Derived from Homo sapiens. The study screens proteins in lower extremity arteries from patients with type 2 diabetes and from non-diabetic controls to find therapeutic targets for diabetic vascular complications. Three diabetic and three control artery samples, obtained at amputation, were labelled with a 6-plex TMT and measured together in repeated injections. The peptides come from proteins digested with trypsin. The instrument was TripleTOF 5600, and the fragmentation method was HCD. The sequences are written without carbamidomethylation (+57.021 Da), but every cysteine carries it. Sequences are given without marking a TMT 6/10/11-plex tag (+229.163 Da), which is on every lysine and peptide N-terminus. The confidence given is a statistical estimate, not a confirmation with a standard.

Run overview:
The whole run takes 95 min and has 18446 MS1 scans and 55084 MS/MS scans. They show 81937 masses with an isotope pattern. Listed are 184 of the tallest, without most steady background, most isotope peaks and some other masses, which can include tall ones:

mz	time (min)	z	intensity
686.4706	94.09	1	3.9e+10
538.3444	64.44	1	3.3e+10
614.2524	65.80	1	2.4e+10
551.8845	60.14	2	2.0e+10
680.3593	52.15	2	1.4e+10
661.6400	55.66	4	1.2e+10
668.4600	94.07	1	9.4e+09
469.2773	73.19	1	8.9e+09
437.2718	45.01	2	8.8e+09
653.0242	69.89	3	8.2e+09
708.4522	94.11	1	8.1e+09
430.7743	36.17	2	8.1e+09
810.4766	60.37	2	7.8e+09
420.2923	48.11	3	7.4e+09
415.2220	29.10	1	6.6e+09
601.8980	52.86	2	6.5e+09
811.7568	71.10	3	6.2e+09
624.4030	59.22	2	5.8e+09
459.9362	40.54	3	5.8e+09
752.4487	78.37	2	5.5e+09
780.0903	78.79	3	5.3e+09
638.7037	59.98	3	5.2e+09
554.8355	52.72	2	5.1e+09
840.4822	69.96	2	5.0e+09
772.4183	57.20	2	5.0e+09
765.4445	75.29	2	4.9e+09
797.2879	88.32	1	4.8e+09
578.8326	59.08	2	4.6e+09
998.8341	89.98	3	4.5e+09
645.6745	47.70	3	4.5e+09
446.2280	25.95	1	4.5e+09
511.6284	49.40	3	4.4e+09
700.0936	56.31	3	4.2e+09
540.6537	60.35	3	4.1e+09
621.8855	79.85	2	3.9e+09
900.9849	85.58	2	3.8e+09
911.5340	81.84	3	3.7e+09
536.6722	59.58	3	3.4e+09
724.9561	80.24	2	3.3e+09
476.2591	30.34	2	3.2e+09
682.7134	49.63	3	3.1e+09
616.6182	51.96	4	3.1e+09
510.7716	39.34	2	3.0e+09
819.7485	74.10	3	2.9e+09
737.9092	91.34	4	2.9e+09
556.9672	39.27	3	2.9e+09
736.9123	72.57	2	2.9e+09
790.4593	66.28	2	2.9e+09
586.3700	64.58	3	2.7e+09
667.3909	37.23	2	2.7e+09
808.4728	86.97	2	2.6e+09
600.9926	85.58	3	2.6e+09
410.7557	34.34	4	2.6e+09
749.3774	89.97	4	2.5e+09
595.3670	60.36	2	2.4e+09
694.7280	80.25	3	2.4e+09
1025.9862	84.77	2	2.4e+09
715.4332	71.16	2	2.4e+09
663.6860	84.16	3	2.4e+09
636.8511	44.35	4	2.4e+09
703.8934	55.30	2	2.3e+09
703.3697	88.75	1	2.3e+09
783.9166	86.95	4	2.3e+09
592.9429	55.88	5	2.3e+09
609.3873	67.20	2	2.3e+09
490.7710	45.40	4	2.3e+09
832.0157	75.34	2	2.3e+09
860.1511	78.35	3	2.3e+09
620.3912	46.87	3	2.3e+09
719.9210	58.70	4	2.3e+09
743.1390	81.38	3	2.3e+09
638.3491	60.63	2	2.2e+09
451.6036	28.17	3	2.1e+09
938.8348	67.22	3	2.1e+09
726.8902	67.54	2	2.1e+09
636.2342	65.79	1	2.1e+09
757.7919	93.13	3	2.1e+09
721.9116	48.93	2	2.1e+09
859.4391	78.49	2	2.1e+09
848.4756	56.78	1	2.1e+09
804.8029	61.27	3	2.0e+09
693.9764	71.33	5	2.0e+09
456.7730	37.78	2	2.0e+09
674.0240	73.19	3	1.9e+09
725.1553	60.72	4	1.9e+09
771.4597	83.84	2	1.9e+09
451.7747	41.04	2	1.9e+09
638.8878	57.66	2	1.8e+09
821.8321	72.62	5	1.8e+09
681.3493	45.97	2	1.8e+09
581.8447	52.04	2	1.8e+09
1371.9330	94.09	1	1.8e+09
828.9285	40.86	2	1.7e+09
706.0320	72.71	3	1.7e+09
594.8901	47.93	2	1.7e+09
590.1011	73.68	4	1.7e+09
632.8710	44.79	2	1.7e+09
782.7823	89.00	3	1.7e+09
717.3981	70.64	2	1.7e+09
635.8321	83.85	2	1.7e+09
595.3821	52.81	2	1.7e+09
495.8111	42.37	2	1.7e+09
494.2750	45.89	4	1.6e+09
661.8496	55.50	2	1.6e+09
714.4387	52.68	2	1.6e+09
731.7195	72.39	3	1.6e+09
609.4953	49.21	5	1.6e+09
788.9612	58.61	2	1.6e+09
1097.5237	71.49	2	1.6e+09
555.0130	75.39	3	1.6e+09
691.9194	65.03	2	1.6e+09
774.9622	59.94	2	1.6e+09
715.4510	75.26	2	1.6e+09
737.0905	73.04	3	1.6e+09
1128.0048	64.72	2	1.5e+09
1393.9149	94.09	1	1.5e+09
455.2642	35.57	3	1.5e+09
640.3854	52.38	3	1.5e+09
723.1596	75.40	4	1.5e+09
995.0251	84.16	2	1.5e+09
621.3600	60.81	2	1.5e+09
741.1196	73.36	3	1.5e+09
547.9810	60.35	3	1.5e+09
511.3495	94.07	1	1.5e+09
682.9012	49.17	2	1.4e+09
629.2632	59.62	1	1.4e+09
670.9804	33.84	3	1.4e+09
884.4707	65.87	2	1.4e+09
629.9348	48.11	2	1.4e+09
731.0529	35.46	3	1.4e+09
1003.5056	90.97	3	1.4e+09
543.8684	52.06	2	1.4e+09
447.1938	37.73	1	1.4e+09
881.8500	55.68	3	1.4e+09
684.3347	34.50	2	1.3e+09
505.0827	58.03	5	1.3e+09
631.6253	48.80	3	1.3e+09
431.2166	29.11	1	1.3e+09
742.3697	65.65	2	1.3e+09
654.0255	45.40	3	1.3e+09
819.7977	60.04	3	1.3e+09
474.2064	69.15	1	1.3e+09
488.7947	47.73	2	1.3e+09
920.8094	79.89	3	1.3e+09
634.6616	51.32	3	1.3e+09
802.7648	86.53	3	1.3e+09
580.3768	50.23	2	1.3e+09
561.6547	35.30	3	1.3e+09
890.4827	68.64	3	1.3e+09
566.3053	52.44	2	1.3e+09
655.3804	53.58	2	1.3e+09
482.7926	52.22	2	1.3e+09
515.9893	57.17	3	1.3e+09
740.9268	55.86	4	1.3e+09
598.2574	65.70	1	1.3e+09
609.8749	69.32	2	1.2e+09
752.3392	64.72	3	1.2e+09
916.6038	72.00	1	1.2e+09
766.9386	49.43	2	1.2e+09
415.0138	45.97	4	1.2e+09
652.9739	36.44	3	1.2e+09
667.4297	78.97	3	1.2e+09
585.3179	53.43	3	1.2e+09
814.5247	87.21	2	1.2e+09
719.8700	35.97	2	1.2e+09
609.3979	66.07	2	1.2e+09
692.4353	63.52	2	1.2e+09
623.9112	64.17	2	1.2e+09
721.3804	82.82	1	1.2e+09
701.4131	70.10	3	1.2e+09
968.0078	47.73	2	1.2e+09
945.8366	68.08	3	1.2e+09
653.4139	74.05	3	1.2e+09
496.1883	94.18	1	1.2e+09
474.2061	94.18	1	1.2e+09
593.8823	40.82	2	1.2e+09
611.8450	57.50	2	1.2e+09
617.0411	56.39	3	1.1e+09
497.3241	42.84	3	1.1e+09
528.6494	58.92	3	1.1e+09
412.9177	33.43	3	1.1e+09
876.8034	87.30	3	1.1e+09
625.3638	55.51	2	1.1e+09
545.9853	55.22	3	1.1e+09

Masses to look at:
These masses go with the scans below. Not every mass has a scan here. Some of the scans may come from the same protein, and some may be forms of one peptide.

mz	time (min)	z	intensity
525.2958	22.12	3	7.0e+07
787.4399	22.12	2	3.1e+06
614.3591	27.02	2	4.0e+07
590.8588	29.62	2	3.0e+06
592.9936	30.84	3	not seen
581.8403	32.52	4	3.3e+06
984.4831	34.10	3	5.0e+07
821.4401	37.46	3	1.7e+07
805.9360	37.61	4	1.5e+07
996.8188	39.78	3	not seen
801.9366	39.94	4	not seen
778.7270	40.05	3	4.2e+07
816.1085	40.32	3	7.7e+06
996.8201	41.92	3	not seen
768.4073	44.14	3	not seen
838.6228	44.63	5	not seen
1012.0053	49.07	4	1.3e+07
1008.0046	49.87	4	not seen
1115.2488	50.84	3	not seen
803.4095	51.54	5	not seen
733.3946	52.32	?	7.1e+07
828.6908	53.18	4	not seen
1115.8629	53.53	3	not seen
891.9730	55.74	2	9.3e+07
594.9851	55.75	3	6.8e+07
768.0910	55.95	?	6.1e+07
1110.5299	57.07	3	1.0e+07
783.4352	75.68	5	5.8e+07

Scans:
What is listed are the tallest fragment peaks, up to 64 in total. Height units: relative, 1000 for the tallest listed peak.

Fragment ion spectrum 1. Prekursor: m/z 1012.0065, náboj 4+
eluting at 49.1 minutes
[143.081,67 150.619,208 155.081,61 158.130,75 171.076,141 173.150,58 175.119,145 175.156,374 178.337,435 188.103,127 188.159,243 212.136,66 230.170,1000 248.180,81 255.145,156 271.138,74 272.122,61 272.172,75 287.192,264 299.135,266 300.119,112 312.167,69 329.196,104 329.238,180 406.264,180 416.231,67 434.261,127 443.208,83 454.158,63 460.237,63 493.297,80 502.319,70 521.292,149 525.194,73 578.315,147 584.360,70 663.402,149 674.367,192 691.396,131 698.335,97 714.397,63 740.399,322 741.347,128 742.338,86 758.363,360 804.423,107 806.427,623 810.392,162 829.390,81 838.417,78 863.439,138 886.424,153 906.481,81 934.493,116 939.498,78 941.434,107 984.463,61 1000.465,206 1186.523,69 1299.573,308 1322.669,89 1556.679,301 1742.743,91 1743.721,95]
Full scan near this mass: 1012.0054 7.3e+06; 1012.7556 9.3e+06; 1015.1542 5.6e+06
Proposed sequence: no peptide assigned

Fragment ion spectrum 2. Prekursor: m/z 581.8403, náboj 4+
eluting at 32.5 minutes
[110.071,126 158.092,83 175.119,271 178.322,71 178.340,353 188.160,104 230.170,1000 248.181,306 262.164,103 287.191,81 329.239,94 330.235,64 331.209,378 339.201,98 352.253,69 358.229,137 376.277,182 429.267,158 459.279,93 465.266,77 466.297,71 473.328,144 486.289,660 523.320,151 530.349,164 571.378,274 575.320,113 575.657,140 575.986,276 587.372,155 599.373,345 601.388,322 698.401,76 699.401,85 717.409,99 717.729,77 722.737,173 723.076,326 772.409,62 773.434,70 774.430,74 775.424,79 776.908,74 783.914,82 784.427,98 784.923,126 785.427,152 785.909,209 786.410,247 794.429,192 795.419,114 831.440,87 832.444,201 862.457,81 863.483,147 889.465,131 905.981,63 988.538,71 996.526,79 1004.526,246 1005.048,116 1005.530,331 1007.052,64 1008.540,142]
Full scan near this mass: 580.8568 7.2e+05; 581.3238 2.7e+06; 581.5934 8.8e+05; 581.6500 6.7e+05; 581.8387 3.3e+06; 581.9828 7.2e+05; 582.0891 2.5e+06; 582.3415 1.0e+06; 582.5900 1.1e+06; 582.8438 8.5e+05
Proposed sequence: GAAGLP(+15.99)GPKGDRGDAGPK, 0.65
Explained peaks:
230.170 cleaved tag
486.289 b4
599.373 b5
601.388 y4
575.986 y13 3+
571.378 a5
376.277 y1
530.349 y3
429.267 b3
863.483 y13 2+
473.328 y2
575.657 b14 3+ isotope
358.229 b2
575.320 b14 3+
287.191 b1
465.266 y7 2+
698.401 b11 2+
773.434 y6
330.235 a2

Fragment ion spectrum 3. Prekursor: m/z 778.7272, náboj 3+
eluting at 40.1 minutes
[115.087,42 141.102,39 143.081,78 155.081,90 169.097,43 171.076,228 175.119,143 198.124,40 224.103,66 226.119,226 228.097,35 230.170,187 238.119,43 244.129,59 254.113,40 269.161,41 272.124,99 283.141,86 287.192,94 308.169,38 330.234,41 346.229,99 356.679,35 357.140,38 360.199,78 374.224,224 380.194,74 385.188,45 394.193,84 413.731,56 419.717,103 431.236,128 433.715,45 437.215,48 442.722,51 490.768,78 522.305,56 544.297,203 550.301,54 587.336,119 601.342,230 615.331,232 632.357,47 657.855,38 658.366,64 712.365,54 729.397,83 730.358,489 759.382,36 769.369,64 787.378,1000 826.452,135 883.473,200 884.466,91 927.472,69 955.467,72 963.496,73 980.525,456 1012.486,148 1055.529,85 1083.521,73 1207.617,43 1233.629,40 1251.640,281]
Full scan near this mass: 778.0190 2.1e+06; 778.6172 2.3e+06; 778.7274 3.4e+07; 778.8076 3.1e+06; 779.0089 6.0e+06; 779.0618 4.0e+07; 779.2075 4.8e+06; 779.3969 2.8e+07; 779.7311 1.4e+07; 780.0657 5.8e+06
Proposed sequence: GSP(+15.99)GADGPAGAP(+15.99)GTPGPQGIAGQR, 0.75
Explained peaks:
787.378 b7
730.358 b6
980.525 y10
1251.640 y13
615.331 b5
601.342 y6
171.076 int P(+15.99)G
226.119 int PQ
374.224 b2
544.297 b4
883.473 y9
230.170 cleaved tag
1012.486 b10
175.119 y1
826.452 y8
431.236 y4
587.336 a5
272.124 int P(+15.99)GT
346.229 a2
287.192 b1
155.081 int GP
283.141 int GPQ
1055.529 a11
729.397 y7
143.081 int P(+15.99)G-CO
490.768 y10 2+
360.199 y3
380.194 int PGPQ
1083.521 b11
963.496 y10-NH3
955.467 b9
927.472 a9
769.369 b7-H2O
413.731 y8 2+
550.301 int PGPQGI
437.215 int PGPQG
169.097 int PA
198.124 int PQ-CO
1233.629 y13-H2O
254.113 int P(+15.99)GT-H2O
141.102 int PA-CO
357.140 int P(+15.99)GAD
759.382 a7

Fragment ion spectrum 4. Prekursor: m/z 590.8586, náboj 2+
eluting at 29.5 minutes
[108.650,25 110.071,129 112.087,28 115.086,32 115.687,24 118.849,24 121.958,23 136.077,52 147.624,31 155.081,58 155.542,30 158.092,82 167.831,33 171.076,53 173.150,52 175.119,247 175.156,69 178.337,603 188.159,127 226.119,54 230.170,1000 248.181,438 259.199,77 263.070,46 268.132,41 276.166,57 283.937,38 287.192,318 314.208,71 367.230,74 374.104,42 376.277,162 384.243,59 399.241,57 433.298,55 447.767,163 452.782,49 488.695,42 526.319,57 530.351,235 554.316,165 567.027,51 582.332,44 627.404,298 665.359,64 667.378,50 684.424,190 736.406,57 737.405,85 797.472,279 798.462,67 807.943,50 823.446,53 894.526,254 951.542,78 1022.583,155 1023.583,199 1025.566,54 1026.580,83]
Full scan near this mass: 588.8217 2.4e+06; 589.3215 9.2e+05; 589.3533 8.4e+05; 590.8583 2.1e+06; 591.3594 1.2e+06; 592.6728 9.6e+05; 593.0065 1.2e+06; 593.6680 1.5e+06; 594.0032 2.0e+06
Proposed sequence: GPP(+15.99)GPPGK, 0.90
Explained peaks:
230.170 cleaved tag
287.192 b1
627.404 y4
797.472 y6
894.526 y7
530.351 y3
684.424 y5
554.316 b4
447.767 y7 2+
376.277 y1
259.199 a1
314.208 y4 2+
384.243 b2
526.319 a4
399.241 y6 2+
433.298 y2

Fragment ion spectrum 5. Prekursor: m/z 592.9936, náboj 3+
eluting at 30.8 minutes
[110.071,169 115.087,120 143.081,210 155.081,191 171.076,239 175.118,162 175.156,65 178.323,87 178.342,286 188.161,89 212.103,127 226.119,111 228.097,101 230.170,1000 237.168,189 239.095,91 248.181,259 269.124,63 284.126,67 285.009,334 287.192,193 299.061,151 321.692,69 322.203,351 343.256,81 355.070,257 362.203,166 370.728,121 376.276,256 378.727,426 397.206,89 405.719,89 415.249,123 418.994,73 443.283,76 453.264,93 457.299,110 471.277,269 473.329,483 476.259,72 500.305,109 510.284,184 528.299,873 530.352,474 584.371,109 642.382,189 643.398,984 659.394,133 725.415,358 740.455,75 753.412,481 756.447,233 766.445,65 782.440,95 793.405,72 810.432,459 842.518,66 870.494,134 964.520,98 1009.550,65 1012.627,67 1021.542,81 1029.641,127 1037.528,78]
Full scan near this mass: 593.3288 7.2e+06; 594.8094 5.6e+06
Proposed sequence: GPSGPQGPGGP(+15.99)P(+15.99)GPK, 0.55 or GPSGPQGP(+15.99)GGPP(+15.99)GPK, 0.20
Explained peaks, taking the likeliest candidate:
230.170 cleaved tag
643.398 y4
528.299 b4
473.329 y2
753.412 b6
530.352 y3
810.432 b7
378.727 y5 2+
725.415 a6
322.203 y4 2+
471.277 b3
376.276 y1
171.076 int GP(+15.99)
756.447 y5
143.081 int GP(+15.99)-CO
287.192 b1
155.081 int GP
237.168 y2 2+
510.284 b4-H2O
870.494 y7
212.103 int GPG
226.119 int PQ
500.305 a4
228.097 int GGP(+15.99)
782.440 a7
453.264 b3-H2O
443.283 a3
793.405 b7-NH3
284.126 int GP(+15.99)P(+15.99)
269.124 int GPGG

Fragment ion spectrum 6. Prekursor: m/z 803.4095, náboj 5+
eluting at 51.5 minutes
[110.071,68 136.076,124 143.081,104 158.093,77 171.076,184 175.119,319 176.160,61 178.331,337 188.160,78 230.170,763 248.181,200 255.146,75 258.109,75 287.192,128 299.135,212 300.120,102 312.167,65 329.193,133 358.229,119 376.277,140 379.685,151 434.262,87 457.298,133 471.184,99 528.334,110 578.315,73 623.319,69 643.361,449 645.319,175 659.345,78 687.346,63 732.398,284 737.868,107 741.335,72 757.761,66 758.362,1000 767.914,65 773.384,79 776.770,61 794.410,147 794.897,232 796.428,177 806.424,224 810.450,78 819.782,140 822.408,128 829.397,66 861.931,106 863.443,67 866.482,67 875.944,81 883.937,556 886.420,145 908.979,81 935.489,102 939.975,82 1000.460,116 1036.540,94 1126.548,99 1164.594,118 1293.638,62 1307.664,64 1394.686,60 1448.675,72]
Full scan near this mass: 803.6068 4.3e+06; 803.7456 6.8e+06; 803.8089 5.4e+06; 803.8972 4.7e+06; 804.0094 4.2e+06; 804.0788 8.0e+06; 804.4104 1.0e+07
Proposed sequence: GFSGLDGAKGDAGPAGPKGEP(+15.99)GSP(+15.99)GENGAP(+15.99)GQMGPR, 0.35
Explained peaks:
758.362 y7
230.170 cleaved tag
175.119 y1
732.398 b11 2+
806.424 b6
299.135 int P(+15.99)GQ
796.428 b13 2+
645.319 y6
379.685 y7 2+
886.420 y9
819.782 b20 3+
329.193 y3
287.192 b1
1000.460 y10
300.120 int GEP(+15.99)
471.184 int P(+15.99)GENG
434.262 b2
908.979 b16 2+
158.093 y1-NH3
255.146 y2-NH3
258.109 int P(+15.99)GS
578.315 b4
741.335 y7-NH3
863.443 b7
829.397 y8
757.761 b18 3+
767.914 b12 2+
312.167 y3-NH3
776.770 b19 3+

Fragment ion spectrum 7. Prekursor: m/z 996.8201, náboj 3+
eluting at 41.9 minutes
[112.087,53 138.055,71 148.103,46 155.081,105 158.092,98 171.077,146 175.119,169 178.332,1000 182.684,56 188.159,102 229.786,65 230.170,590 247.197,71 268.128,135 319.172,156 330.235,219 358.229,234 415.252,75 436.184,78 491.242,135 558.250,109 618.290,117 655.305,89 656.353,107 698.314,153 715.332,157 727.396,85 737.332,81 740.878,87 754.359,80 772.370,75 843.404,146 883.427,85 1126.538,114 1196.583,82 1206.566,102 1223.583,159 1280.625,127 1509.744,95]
Proposed sequence: QGPSGASGERGPP(+15.99)GPMGPP(+15.99)GLAGPP(+15.99)GESGR, 0.35
Explained peaks:
230.170 cleaved tag
358.229 b1
330.235 a1
175.119 y1
1223.583 y13
715.332 y7
319.172 y3
698.314 y7-NH3
171.077 int P(+15.99)G
843.404 y9
268.128 int GPP(+15.99)
1280.625 y14
618.290 y6
1126.538 y12
656.353 b5
155.081 int GP
1206.566 y13-NH3
158.092 y1-NH3
740.878 b14 2+
883.427 b17 2+
727.396 b6
1196.583 b11-NH3
754.359 y8-H2O
772.370 y8
415.252 b2
112.087 immonium R-NH3

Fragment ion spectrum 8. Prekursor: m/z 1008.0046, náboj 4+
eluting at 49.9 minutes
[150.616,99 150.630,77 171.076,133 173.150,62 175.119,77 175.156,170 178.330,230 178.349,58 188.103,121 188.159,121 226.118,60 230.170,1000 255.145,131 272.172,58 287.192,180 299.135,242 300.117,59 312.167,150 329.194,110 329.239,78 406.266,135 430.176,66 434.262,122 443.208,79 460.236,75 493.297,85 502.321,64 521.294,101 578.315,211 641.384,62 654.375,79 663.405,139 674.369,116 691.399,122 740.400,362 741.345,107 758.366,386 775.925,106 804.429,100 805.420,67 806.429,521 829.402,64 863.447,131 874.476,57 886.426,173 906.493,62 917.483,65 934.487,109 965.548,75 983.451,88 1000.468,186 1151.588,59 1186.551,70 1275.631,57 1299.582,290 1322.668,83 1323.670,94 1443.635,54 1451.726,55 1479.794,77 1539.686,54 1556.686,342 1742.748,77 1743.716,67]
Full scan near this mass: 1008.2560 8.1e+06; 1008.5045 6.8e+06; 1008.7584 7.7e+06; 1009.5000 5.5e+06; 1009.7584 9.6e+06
Proposed sequence: none found

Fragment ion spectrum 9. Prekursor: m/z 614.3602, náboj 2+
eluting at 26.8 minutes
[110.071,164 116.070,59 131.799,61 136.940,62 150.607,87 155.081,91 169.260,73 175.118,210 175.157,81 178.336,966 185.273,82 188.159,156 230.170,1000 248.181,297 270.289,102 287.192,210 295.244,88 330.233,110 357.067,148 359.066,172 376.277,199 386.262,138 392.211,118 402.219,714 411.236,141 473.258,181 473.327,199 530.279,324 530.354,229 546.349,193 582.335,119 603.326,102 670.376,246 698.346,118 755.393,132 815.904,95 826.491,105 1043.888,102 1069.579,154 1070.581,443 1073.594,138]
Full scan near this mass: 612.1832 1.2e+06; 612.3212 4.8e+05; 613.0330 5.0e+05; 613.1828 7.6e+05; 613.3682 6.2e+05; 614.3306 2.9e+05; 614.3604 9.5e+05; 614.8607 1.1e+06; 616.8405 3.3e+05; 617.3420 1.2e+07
Proposed sequence: GDAGPAGPK, 0.99
Explained peaks:
230.170 cleaved tag
402.219 b2
530.279 b4
530.354 y3
287.192 b1
376.277 y1
473.327 y2
473.258 b3
755.393 b7
826.491 y7

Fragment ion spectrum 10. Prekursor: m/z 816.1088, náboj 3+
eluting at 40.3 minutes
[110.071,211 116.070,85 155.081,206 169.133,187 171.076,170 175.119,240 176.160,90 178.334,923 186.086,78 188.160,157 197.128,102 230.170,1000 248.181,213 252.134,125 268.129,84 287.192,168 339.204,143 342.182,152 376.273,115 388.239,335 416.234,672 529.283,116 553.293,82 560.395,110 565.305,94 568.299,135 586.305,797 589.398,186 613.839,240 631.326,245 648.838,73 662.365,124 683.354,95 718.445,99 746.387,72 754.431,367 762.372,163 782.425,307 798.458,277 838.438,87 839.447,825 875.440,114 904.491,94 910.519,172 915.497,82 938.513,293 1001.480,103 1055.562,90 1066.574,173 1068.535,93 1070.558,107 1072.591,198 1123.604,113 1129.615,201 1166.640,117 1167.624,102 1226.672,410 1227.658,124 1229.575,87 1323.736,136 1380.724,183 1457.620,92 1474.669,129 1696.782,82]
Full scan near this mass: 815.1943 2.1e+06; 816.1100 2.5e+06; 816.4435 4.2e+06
Proposed sequence: GEP(+15.99)GPVGVQGPPGPAGEEGKR, 0.90
Explained peaks:
230.170 cleaved tag
839.447 b7
586.305 b4
416.234 b2
1226.672 y10
754.431 a6
388.239 a2
782.425 b6
938.513 b8
613.839 y10 2+
175.119 y1
155.081 int GP
1129.615 y9
1072.591 y8
169.133 int PV-CO
589.398 y3
1066.574 b9
910.519 a8
171.076 int P(+15.99)G
287.192 b1
1323.736 y11
568.299 b4-H2O
252.134 int GPP
662.365 y11 2+
529.283 b3
1123.604 b10
197.128 int PV
718.445 y4
683.354 b5
565.305 y9 2+
1055.562 y8-NH3
268.129 int P(+15.99)GP
186.086 int QG
746.387 y13-NH3 2+

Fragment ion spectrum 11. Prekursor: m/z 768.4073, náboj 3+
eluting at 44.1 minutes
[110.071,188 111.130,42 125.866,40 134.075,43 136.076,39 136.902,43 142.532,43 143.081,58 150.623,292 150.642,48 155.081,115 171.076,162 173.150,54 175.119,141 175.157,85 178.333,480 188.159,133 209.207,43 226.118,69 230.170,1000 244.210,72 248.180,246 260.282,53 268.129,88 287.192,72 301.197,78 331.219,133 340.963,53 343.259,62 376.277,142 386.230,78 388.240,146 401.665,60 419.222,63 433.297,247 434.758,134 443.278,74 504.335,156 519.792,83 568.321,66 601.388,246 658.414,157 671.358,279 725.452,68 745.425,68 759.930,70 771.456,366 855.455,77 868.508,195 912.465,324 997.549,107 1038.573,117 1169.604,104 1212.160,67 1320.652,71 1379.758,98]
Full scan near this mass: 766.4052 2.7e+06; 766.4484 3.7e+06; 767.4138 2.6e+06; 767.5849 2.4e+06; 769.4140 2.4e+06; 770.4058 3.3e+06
Proposed sequence: VGP(+15.99)P(+15.99)GP(+15.99)SGNAGPP(+15.99)GPP(+15.99)GPAGK, 0.25
Explained peaks:
230.170 cleaved tag
771.456 y6
433.297 y2
601.388 y4
868.508 y7
658.414 y5
504.335 y3
376.277 y1
434.758 y7 2+
1038.573 y9
268.129 int GPP(+15.99)
519.792 y9 2+
386.230 y6 2+
301.197 y4 2+
226.118 int AGP
568.321 y10 2+

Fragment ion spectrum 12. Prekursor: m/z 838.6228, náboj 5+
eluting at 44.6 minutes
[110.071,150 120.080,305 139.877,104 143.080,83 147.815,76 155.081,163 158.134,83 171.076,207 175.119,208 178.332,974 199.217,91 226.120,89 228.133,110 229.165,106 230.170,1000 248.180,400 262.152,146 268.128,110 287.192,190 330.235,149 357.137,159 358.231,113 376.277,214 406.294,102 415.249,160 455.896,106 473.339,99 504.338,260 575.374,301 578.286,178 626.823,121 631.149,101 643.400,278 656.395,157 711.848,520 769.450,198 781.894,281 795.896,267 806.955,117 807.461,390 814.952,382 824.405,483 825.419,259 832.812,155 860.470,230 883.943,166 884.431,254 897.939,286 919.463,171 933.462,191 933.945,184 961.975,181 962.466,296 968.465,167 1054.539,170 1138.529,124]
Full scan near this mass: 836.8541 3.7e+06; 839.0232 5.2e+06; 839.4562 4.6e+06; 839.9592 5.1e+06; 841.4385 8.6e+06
Proposed sequence: GAP(+15.99)GDRGEP(+15.99)GPP(+15.99)GPAGFAGPP(+15.99)GADGQPGAKGEP(+15.99)GDAGAK, 0.30
Explained peaks:
230.170 cleaved tag
711.848 b13 2+
824.405 b16 2+
814.952 y13 2+
120.080 immonium F
575.374 y4
897.939 b17 2+
795.896 b15 2+
504.338 y3
860.470 y7
376.277 y1
933.462 b18 2+
287.192 b1
961.975 b19 2+
578.286 b10 2+
968.465 b8-NH3
330.235 a2
1138.529 b10-NH3
358.231 b2
268.128 int P(+15.99)GP
226.120 int GPA

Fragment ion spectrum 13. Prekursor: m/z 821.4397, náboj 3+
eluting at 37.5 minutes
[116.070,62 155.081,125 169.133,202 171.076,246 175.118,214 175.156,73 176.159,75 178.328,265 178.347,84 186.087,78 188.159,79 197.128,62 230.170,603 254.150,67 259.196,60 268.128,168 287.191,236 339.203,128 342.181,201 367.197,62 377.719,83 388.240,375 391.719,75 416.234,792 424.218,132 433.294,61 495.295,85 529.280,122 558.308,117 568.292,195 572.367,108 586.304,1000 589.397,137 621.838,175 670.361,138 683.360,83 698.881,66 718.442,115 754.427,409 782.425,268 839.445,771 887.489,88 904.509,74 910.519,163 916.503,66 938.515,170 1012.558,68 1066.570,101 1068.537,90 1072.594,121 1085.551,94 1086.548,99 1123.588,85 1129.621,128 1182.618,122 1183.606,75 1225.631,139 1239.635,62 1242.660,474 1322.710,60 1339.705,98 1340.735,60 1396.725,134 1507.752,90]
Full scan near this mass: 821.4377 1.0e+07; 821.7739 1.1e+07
Relative to scan 10, the neutral mass is about 15.99 Da heavier. Shared peaks include that scan's b8, b9, b10, y1, y3, y4, y8 and y9. Moved by the same mass, divided by the ion's charge: that scan's y10 to 1242.660, y10 2+ to 621.838, y11 to 1339.705, y11 2+ to 670.361.
Proposed sequence: GEP(+15.99)GPVGVQGPP(+15.99)GPAGEEGKR, 0.90
Explained peaks:
586.304 b4
416.234 b2
839.445 b7
230.170 cleaved tag
1242.660 y10
754.427 a6
388.240 a2
782.425 b6
171.076 int P(+15.99)G
287.191 b1
175.118 y1
169.133 int PV-CO
568.292 b4-H2O
621.838 y10 2+
938.515 b8
268.128 int P(+15.99)GP
910.519 a8
1225.631 y10-NH3
670.361 y11 2+
589.397 y3
1396.725 y12
424.218 int P(+15.99)GPVG
1129.621 y9
155.081 int GP
529.280 b3
1072.594 y8
558.308 a4
718.442 y4
572.367 y3-NH3
1066.570 b9
1339.705 y11
1507.752 y13-NH3
887.489 y6-NH3
1123.588 b10
683.360 b5
186.087 int QG
904.509 y6
254.150 int GPV
698.881 y12 2+
367.197 int P(+15.99)GPV
197.128 int PV
259.196 a1

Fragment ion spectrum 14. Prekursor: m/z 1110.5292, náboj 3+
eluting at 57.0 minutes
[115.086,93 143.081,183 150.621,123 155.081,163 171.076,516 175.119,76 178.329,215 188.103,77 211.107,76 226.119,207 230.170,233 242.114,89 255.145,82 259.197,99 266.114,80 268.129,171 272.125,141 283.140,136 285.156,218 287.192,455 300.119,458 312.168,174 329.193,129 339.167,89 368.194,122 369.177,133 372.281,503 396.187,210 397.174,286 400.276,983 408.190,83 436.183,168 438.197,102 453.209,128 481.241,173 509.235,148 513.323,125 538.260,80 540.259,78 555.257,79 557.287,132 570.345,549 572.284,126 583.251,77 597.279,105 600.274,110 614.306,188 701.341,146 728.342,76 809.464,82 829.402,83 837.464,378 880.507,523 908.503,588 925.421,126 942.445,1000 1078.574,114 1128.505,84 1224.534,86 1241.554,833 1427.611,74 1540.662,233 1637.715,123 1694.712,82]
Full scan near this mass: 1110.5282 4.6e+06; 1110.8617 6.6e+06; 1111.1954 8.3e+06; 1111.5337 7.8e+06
Proposed sequence: GLP(+15.99)GPP(+15.99)GAP(+15.99)GPQGFQGPP(+15.99)GEP(+15.99)GEP(+15.99)GASGPMGPR, 0.70
Explained peaks:
942.445 y10
400.276 b2
1241.554 y13
908.503 b8
570.345 b4
880.507 a8
171.076 int P(+15.99)G
372.281 a2
300.119 int P(+15.99)GE
287.192 b1
837.464 b7
397.174 int PP(+15.99)GE
230.170 cleaved tag
1540.662 y16
396.187 int P(+15.99)GPQ
226.119 int PQ
614.306 y6
143.081 int P(+15.99)G-CO
312.168 y3-NH3
268.129 int P(+15.99)GP
155.081 int GP
509.235 int P(+15.99)GPP(+15.99)GA
701.341 y7
283.140 int GPQ
557.287 y5
329.193 y3
453.209 int P(+15.99)GPQG
925.421 y10-NH3
513.323 b3
1637.715 y17
1078.574 b10
600.274 int P(+15.99)GPQGF
597.279 y6-NH3
438.197 int P(+15.99)GPP(+15.99)G
259.197 a1
242.114 int P(+15.99)GA
339.167 int PP(+15.99)GA
1224.534 y13-NH3
1128.505 y12
829.402 y9
255.145 y2-NH3
540.259 y5-NH3
175.119 y1
211.107 int PP(+15.99)
1427.611 y15

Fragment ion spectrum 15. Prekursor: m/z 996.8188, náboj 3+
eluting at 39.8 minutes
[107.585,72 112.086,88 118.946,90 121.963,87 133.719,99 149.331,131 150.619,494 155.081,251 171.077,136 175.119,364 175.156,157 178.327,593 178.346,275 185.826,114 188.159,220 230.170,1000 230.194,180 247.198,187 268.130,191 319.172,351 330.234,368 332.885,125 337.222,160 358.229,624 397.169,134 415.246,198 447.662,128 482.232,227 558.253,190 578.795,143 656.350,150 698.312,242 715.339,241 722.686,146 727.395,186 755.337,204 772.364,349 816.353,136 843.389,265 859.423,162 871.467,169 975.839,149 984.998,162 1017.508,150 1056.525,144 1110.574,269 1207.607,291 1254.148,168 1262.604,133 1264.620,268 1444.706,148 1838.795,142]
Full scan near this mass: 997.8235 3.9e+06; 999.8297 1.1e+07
Proposed sequence: QGPSGASGERGPP(+15.99)GPM(+15.99)GPPGLAGPP(+15.99)GESGR, 0.15 or QGPSGASGERGPP(+15.99)GP(+15.99)MGPPGLAGPP(+15.99)GESGR, 0.10 or QGPSGASGERGP(+15.99)P(+15.99)GPMGPPGLAGPP(+15.99)GESGR, 0.10
Explained peaks, taking the likeliest candidate:
230.170 cleaved tag
358.229 b1
330.234 a1
175.119 y1
319.172 y3
772.364 y8
1207.607 y13
1110.574 y12
1264.620 y14
843.389 y9
698.312 y7-NH3
715.339 y7
755.337 y8-NH3
415.246 b2
268.130 int GPP(+15.99)
727.395 b6
656.350 b5
578.795 b10 2+
397.169 int PP(+15.99)GE
1262.604 b26-NH3 2+
112.086 immonium R-NH3

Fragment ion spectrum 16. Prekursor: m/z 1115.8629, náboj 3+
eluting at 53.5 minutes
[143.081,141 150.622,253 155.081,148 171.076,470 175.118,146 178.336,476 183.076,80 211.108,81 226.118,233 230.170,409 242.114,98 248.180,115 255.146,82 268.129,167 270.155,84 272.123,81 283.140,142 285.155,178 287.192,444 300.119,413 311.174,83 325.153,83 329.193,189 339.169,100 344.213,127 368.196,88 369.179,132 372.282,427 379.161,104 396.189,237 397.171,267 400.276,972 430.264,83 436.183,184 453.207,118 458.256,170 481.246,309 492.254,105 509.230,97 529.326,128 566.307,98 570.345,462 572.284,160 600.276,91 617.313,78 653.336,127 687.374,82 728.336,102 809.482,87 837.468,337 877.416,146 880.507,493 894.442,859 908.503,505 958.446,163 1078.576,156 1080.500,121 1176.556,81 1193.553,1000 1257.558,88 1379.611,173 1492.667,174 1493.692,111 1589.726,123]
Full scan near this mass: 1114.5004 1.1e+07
Proposed sequence: GLP(+15.99)GPP(+15.99)GAP(+15.99)GPQGFQGPP(+15.99)GEP(+15.99)GEP(+15.99)GASGPM(+15.99)GPR, 0.35
Explained peaks:
1193.553 y13-CH4SO
400.276 b2
894.442 y10-CH4SO
908.503 b8
880.507 a8
570.345 b4
287.192 b1
372.282 a2
300.119 int P(+15.99)GE
230.170 cleaved tag
837.468 b7
397.171 int PP(+15.99)GE
396.189 int P(+15.99)GPQ
329.193 y3
1492.667 y16-CH4SO
1379.611 y29-H2O 2+
268.129 int P(+15.99)GP
958.446 y10
1078.576 b10
175.118 y1
283.140 int GPQ
653.336 y7-CH4SO
1589.726 y17-CH4SO
1080.500 y12-CH4SO
453.207 int P(+15.99)GPQG
339.169 int PP(+15.99)GA
566.307 y6-CH4SO
242.114 int P(+15.99)GA
600.276 int P(+15.99)GPQGF
1257.558 y13
325.153 int GPP(+15.99)G
255.146 y2-NH3

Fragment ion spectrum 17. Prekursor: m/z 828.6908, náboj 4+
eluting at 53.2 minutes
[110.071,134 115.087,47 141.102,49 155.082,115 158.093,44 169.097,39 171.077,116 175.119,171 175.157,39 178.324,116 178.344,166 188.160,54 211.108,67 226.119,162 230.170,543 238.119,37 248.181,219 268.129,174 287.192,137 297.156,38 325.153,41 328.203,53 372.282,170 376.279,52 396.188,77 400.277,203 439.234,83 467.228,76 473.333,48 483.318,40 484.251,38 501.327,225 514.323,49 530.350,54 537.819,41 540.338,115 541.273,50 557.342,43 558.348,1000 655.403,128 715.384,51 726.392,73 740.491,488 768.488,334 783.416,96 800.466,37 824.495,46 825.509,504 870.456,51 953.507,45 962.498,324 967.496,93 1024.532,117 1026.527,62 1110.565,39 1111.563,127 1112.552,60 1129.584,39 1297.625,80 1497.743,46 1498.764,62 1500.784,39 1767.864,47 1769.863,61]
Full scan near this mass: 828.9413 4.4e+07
Proposed sequence: GLTGPIGPP(+15.99)GPAGAPGDKGESGPSGPAGPTGAR, 0.70
Explained peaks:
558.348 b4
230.170 cleaved tag
825.509 b7
740.491 a6
768.488 b6
962.498 y19 2+
501.327 b3
400.277 b2
268.129 int GPP(+15.99)
175.119 y1
372.282 a2
226.119 int GPA
287.192 b1
655.403 b5
1111.563 y13
1024.532 y12
171.077 int P(+15.99)G
155.082 int GP
540.338 b4-H2O
783.416 y9
967.496 y11
1297.625 y15
396.188 int P(+15.99)GPAG
467.228 int P(+15.99)GPAGA
726.392 y8
211.108 int PP(+15.99)
1026.527 y21 2+
530.350 a4
870.456 y10
541.273 y6-NH3
141.102 int PA-CO
473.333 a3
953.507 y19-H2O 2+
158.093 y1-NH3
325.153 int GPP(+15.99)G
483.318 b3-H2O
1110.565 y23 2+
169.097 int PA
297.156 int PAGA
484.251 y11 2+

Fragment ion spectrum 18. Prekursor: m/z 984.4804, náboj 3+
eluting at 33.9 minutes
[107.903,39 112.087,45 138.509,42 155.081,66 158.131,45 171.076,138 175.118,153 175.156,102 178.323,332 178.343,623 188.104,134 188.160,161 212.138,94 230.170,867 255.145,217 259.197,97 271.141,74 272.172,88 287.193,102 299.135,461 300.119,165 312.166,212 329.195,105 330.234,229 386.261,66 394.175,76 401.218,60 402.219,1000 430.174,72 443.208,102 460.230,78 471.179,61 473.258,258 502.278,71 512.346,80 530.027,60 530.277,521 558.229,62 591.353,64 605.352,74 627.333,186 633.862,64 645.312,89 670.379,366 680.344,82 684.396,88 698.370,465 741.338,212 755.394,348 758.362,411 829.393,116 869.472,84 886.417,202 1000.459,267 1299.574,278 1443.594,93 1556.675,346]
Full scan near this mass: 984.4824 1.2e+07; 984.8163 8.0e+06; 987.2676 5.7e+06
Relative to scan 9, this peptide measures about 1723.71 Da heavier. Recurring here: scan 9's b1, b2, b3, b4 and b7.
Proposed sequence: GDAGPAGPKGEP(+15.99)GSP(+15.99)GENGAP(+15.99)GQMGPR, 0.70
Explained peaks:
402.219 b2
230.170 cleaved tag
530.277 b4
698.370 b6
299.135 int P(+15.99)GQ
758.362 y7
755.394 b7
1556.675 y16
1299.574 y13
1000.459 y10
473.258 b3
255.145 y2-NH3
741.338 y7-NH3
312.166 y3-NH3
886.417 y9
627.333 b5
300.119 int GEP(+15.99)
175.118 y1
171.076 int P(+15.99)G
829.393 y8
329.195 y3
287.193 b1
443.208 y4-NH3
259.197 a1
645.312 y6
272.172 y2
680.344 b6-H2O
460.230 y4
605.352 b9 2+
430.174 int P(+15.99)GQM
502.278 a4
155.081 int GP
633.862 b10 2+
112.087 immonium R-NH3

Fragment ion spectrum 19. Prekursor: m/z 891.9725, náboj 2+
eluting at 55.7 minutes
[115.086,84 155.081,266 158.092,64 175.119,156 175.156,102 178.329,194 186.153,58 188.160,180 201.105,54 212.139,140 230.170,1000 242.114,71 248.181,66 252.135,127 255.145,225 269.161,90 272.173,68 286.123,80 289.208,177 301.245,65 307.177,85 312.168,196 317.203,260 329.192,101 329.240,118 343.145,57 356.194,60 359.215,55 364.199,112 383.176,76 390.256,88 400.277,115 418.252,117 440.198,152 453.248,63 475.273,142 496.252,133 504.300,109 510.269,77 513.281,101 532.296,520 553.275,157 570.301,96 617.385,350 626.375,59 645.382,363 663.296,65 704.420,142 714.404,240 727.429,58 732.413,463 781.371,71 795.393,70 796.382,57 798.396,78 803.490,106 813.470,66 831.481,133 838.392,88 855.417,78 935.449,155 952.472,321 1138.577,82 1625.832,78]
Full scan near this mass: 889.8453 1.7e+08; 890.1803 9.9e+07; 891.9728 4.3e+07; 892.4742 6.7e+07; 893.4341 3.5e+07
Proposed sequence: STGGISVPGPMGPSGPR, 0.99
Explained peaks:
230.170 cleaved tag
532.296 b4
732.413 b6
645.382 b5
617.385 a5
952.472 y10
155.081 int PG
317.203 b1
714.404 b6-H2O
255.145 y2-NH3
312.168 y3-NH3
289.208 a1
553.275 y6-NH3
175.119 y1
935.449 y10-NH3
440.198 int PGPMG
704.420 a6
475.273 b3
496.252 y5-NH3
831.481 b7
252.135 int PGP
418.252 b2
504.300 a4
803.490 a7
513.281 y5
329.192 y3
570.301 y6
390.256 a2
838.392 y9-NH3
1138.577 y12
286.123 int GPM
798.396 y8
855.417 y9
383.176 int PGPM
781.371 y8-NH3
242.114 int GPS
272.173 y2
813.470 b7-H2O
158.092 y1-NH3
343.145 int GPMG

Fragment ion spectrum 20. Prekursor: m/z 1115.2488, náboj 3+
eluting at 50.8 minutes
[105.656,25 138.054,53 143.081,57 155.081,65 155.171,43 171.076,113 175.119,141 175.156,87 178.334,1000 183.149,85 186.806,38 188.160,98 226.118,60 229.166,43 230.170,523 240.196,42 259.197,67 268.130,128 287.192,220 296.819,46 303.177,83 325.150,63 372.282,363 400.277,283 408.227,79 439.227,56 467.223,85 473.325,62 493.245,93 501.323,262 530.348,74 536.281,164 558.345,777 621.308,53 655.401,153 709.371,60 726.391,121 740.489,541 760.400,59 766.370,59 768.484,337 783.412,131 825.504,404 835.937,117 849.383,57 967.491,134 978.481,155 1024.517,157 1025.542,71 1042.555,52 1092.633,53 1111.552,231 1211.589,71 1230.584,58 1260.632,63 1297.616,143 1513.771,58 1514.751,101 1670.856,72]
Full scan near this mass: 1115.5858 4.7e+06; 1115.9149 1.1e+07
Proposed sequence: GLTGPIGPP(+15.99)GP(+15.99)AGAP(+15.99)GDKGESGPSGPAGPTGAR, 0.55
Explained peaks:
558.345 b4
740.489 a6
230.170 cleaved tag
825.504 b7
372.282 a2
768.484 b6
400.277 b2
501.323 b3
1111.552 y13
287.192 b1
1024.517 y12
655.401 b5
1297.616 y15
175.119 y1
967.491 y11
783.412 y9
268.130 int GPP(+15.99)
726.391 y8
171.076 int P(+15.99)G
467.223 int PSGPAG
303.177 y3
530.348 a4
1211.589 y25 2+
259.197 a1
155.081 int GP
325.150 int GPP(+15.99)G
473.325 a3
709.371 y8-NH3
226.118 int GPA
143.081 int P(+15.99)G-CO
1092.633 b10

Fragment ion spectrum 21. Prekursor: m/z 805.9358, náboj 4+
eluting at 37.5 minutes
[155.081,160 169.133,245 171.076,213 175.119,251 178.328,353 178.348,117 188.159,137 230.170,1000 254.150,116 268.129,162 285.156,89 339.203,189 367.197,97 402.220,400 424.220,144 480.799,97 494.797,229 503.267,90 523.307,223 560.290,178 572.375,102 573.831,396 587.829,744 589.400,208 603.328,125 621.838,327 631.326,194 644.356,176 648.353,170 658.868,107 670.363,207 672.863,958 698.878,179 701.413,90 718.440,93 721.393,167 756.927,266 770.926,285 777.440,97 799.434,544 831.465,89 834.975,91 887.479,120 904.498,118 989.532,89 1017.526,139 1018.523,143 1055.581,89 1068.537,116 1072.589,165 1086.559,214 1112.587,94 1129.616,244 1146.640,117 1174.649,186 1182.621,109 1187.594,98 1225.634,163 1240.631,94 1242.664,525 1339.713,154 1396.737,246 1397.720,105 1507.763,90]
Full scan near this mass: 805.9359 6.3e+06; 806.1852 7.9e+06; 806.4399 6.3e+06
Compared with scan 13, the neutral mass is about 758.42 Da heavier. Shared peaks include scan 13's y8, y9, y10, y10 2+, y11, y11 2+, y12 and y12 2+. Shifted by that mass: scan 13's b2 to 1174.649 (b8 here).
Proposed sequence: GDTGAKGEP(+15.99)GPVGVQGPP(+15.99)GPAGEEGKR, 0.90
Explained peaks:
230.170 cleaved tag
672.863 b10 2+
587.829 b8 2+
799.434 b13 2+
1242.664 y10
402.220 b2
621.838 y10 2+
770.926 b12 2+
175.119 y1
1396.737 y12
1129.616 y9
494.797 b6 2+
523.307 b7 2+
171.076 int P(+15.99)G
589.400 y3
670.363 y11 2+
631.326 b5
1174.649 b8
698.878 y12 2+
560.290 b4
644.356 b9 2+
721.393 b11 2+
1072.589 y8
1225.634 y10-NH3
268.129 int P(+15.99)GP
155.081 int GP
1339.713 y11
424.220 int P(+15.99)GPVG
603.328 a5
887.479 y6-NH3
904.498 y6
254.150 int GPV
572.375 y3-NH3
367.197 int P(+15.99)GPV
1112.587 y9-NH3
718.440 y4
1507.763 y13-NH3
503.267 b3
701.413 y4-NH3
285.156 int GVQ
1055.581 y8-NH3

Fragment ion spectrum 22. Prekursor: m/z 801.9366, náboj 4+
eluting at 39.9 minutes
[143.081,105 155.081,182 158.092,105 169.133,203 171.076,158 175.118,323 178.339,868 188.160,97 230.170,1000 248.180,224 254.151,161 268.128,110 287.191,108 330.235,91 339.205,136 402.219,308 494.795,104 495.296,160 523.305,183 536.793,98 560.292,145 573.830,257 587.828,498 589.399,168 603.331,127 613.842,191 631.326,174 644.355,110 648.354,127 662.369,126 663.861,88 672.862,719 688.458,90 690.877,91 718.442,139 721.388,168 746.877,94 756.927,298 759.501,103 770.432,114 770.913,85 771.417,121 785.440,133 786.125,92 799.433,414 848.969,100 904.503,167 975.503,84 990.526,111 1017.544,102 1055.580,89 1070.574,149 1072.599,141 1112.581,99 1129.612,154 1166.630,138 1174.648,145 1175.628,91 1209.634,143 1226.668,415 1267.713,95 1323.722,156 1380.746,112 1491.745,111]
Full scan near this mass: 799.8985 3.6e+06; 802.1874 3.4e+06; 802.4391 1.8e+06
Against scan 21, the neutral mass is about 16.00 Da lighter. Recurring here: that scan's b11 2+, b13 2+, y1, y3, y4, y6, y8 and y9. Moved by the same mass, divided by the ion's charge: that scan's y10 to 1226.668, y10 2+ to 613.842, y11 to 1323.722, y11 2+ to 662.369, y12 to 1380.746.
Proposed sequence: GDTGAKGEP(+15.99)GPVGVQGPPGPAGEEGKR, 0.90
Explained peaks:
230.170 cleaved tag
672.862 b10 2+
587.828 b8 2+
1226.668 y10
799.433 b13 2+
175.118 y1
402.219 b2
613.842 y10 2+
523.305 b7 2+
155.081 int GP
631.326 b5
589.399 y3
721.388 b11 2+
904.503 y6
254.151 int GPV
171.076 int P(+15.99)G
1323.722 y11
1129.612 y9
560.292 b4
1174.648 b8
1209.634 y10-NH3
1072.599 y8
718.442 y4
603.331 a5
662.369 y11 2+
1380.746 y12
268.128 int P(+15.99)GP
644.355 b9 2+
287.191 b1
158.092 y1-NH3
143.081 int P(+15.99)G-CO
494.795 b6 2+
848.969 b14 2+
1112.581 y9-NH3
690.877 y12 2+
663.861 b10-H2O 2+

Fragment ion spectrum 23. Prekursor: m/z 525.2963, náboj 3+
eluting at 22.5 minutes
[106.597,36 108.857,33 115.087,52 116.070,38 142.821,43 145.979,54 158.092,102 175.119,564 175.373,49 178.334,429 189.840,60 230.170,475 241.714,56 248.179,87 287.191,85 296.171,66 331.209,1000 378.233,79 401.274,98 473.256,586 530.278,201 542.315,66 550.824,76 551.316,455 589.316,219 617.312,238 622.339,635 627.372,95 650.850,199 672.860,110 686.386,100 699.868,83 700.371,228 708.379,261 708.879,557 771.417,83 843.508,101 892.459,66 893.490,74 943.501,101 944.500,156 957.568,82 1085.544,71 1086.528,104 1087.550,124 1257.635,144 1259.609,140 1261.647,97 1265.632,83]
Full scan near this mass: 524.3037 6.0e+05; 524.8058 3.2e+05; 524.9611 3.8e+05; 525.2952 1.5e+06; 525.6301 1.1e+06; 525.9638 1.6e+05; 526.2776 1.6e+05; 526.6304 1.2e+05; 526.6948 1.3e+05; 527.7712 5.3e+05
Proposed sequence: GADGSPGKDGVR, 0.99
Explained peaks:
331.209 y3
622.339 b9 2+
473.256 b3
175.119 y1
230.170 cleaved tag
551.316 y9 2+
617.312 b5
589.316 a5
530.278 b4
650.850 b10 2+
158.092 y1-NH3
627.372 int PGKD
287.191 b1
957.568 y7
542.315 y9-H2O 2+

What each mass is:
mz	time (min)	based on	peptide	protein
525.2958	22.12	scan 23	GADGSPGKDGVR	COL1A1
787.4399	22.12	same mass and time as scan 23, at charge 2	GADGSPGKDGVR	COL1A1
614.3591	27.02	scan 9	GDAGPAGPK	COL1A1
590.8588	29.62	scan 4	GPP(+15.99)GPPGK	COL1A1 (or a close relative)
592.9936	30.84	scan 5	GPSGPQGPGGP(+15.99)P(+15.99)GPK (uncertain)	COL1A1, if the peptide is right
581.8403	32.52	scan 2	GAAGLP(+15.99)GPKGDRGDAGPK (uncertain)	COL1A1, if the peptide is right
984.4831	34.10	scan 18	GDAGPAGPKGEP(+15.99)GSP(+15.99)GENGAP(+15.99)GQMGPR (uncertain)	COL1A1, if the peptide is right
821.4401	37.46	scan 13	GEP(+15.99)GPVGVQGPP(+15.99)GPAGEEGKR	COL1A1
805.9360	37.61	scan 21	GDTGAKGEP(+15.99)GPVGVQGPP(+15.99)GPAGEEGKR	COL1A1
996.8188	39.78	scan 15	QGPSGASGERGPP(+15.99)GPM(+15.99)GPPGLAGPP(+15.99)GESGR (only a guess)	COL1A1, if the peptide is right
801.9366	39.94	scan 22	GDTGAKGEP(+15.99)GPVGVQGPPGPAGEEGKR	COL1A1
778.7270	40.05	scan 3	GSP(+15.99)GADGPAGAP(+15.99)GTPGPQGIAGQR (uncertain)	COL1A1, if the peptide is right
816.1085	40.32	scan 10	GEP(+15.99)GPVGVQGPPGPAGEEGKR	COL1A1
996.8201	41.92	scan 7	QGPSGASGERGPP(+15.99)GPMGPP(+15.99)GLAGPP(+15.99)GESGR (only a guess)	COL1A1, if the peptide is right
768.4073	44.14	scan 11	VGP(+15.99)P(+15.99)GP(+15.99)SGNAGPP(+15.99)GPP(+15.99)GPAGK (only a guess)	COL1A1, if the peptide is right
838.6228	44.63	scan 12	GAP(+15.99)GDRGEP(+15.99)GPP(+15.99)GPAGFAGPP(+15.99)GADGQPGAKGEP(+15.99)GDAGAK (only a guess)	COL1A1, if the peptide is right
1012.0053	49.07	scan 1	unknown	-
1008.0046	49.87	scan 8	unknown	-
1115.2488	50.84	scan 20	GLTGPIGPP(+15.99)GP(+15.99)AGAP(+15.99)GDKGESGPSGPAGPTGAR (uncertain)	COL1A1, if the peptide is right
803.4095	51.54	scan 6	GFSGLDGAKGDAGPAGPKGEP(+15.99)GSP(+15.99)GENGAP(+15.99)GQMGPR (only a guess)	COL1A1, if the peptide is right
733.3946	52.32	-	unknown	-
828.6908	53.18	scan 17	GLTGPIGPP(+15.99)GPAGAPGDKGESGPSGPAGPTGAR (uncertain)	COL1A1, if the peptide is right
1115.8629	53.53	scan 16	GLP(+15.99)GPP(+15.99)GAP(+15.99)GPQGFQGPP(+15.99)GEP(+15.99)GEP(+15.99)GASGPM(+15.99)GPR (only a guess)	COL1A1, if the peptide is right
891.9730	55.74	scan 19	STGGISVPGPMGPSGPR	COL1A1
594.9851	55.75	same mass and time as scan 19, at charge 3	STGGISVPGPMGPSGPR	COL1A1
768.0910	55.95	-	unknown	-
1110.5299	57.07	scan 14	GLP(+15.99)GPP(+15.99)GAP(+15.99)GPQGFQGPP(+15.99)GEP(+15.99)GEP(+15.99)GASGPMGPR (uncertain)	COL1A1, if the peptide is right
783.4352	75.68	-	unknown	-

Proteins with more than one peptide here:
- Scans 4, 9, 10, 13, 19, 21, 22 and 23: 6 peptides of Collagen alpha-1(I) chain (COL1A1, P02452). These scans cover residues 171-187, 221-228, 278-286, 443-469 and 752-763 of its 1464 residues. 1 of the peptides could also come from a close relative. Scans 2, 3, 5, 6, 7, 11, 12, 14, 15, 16, 17, 18 and 20 may belong here too.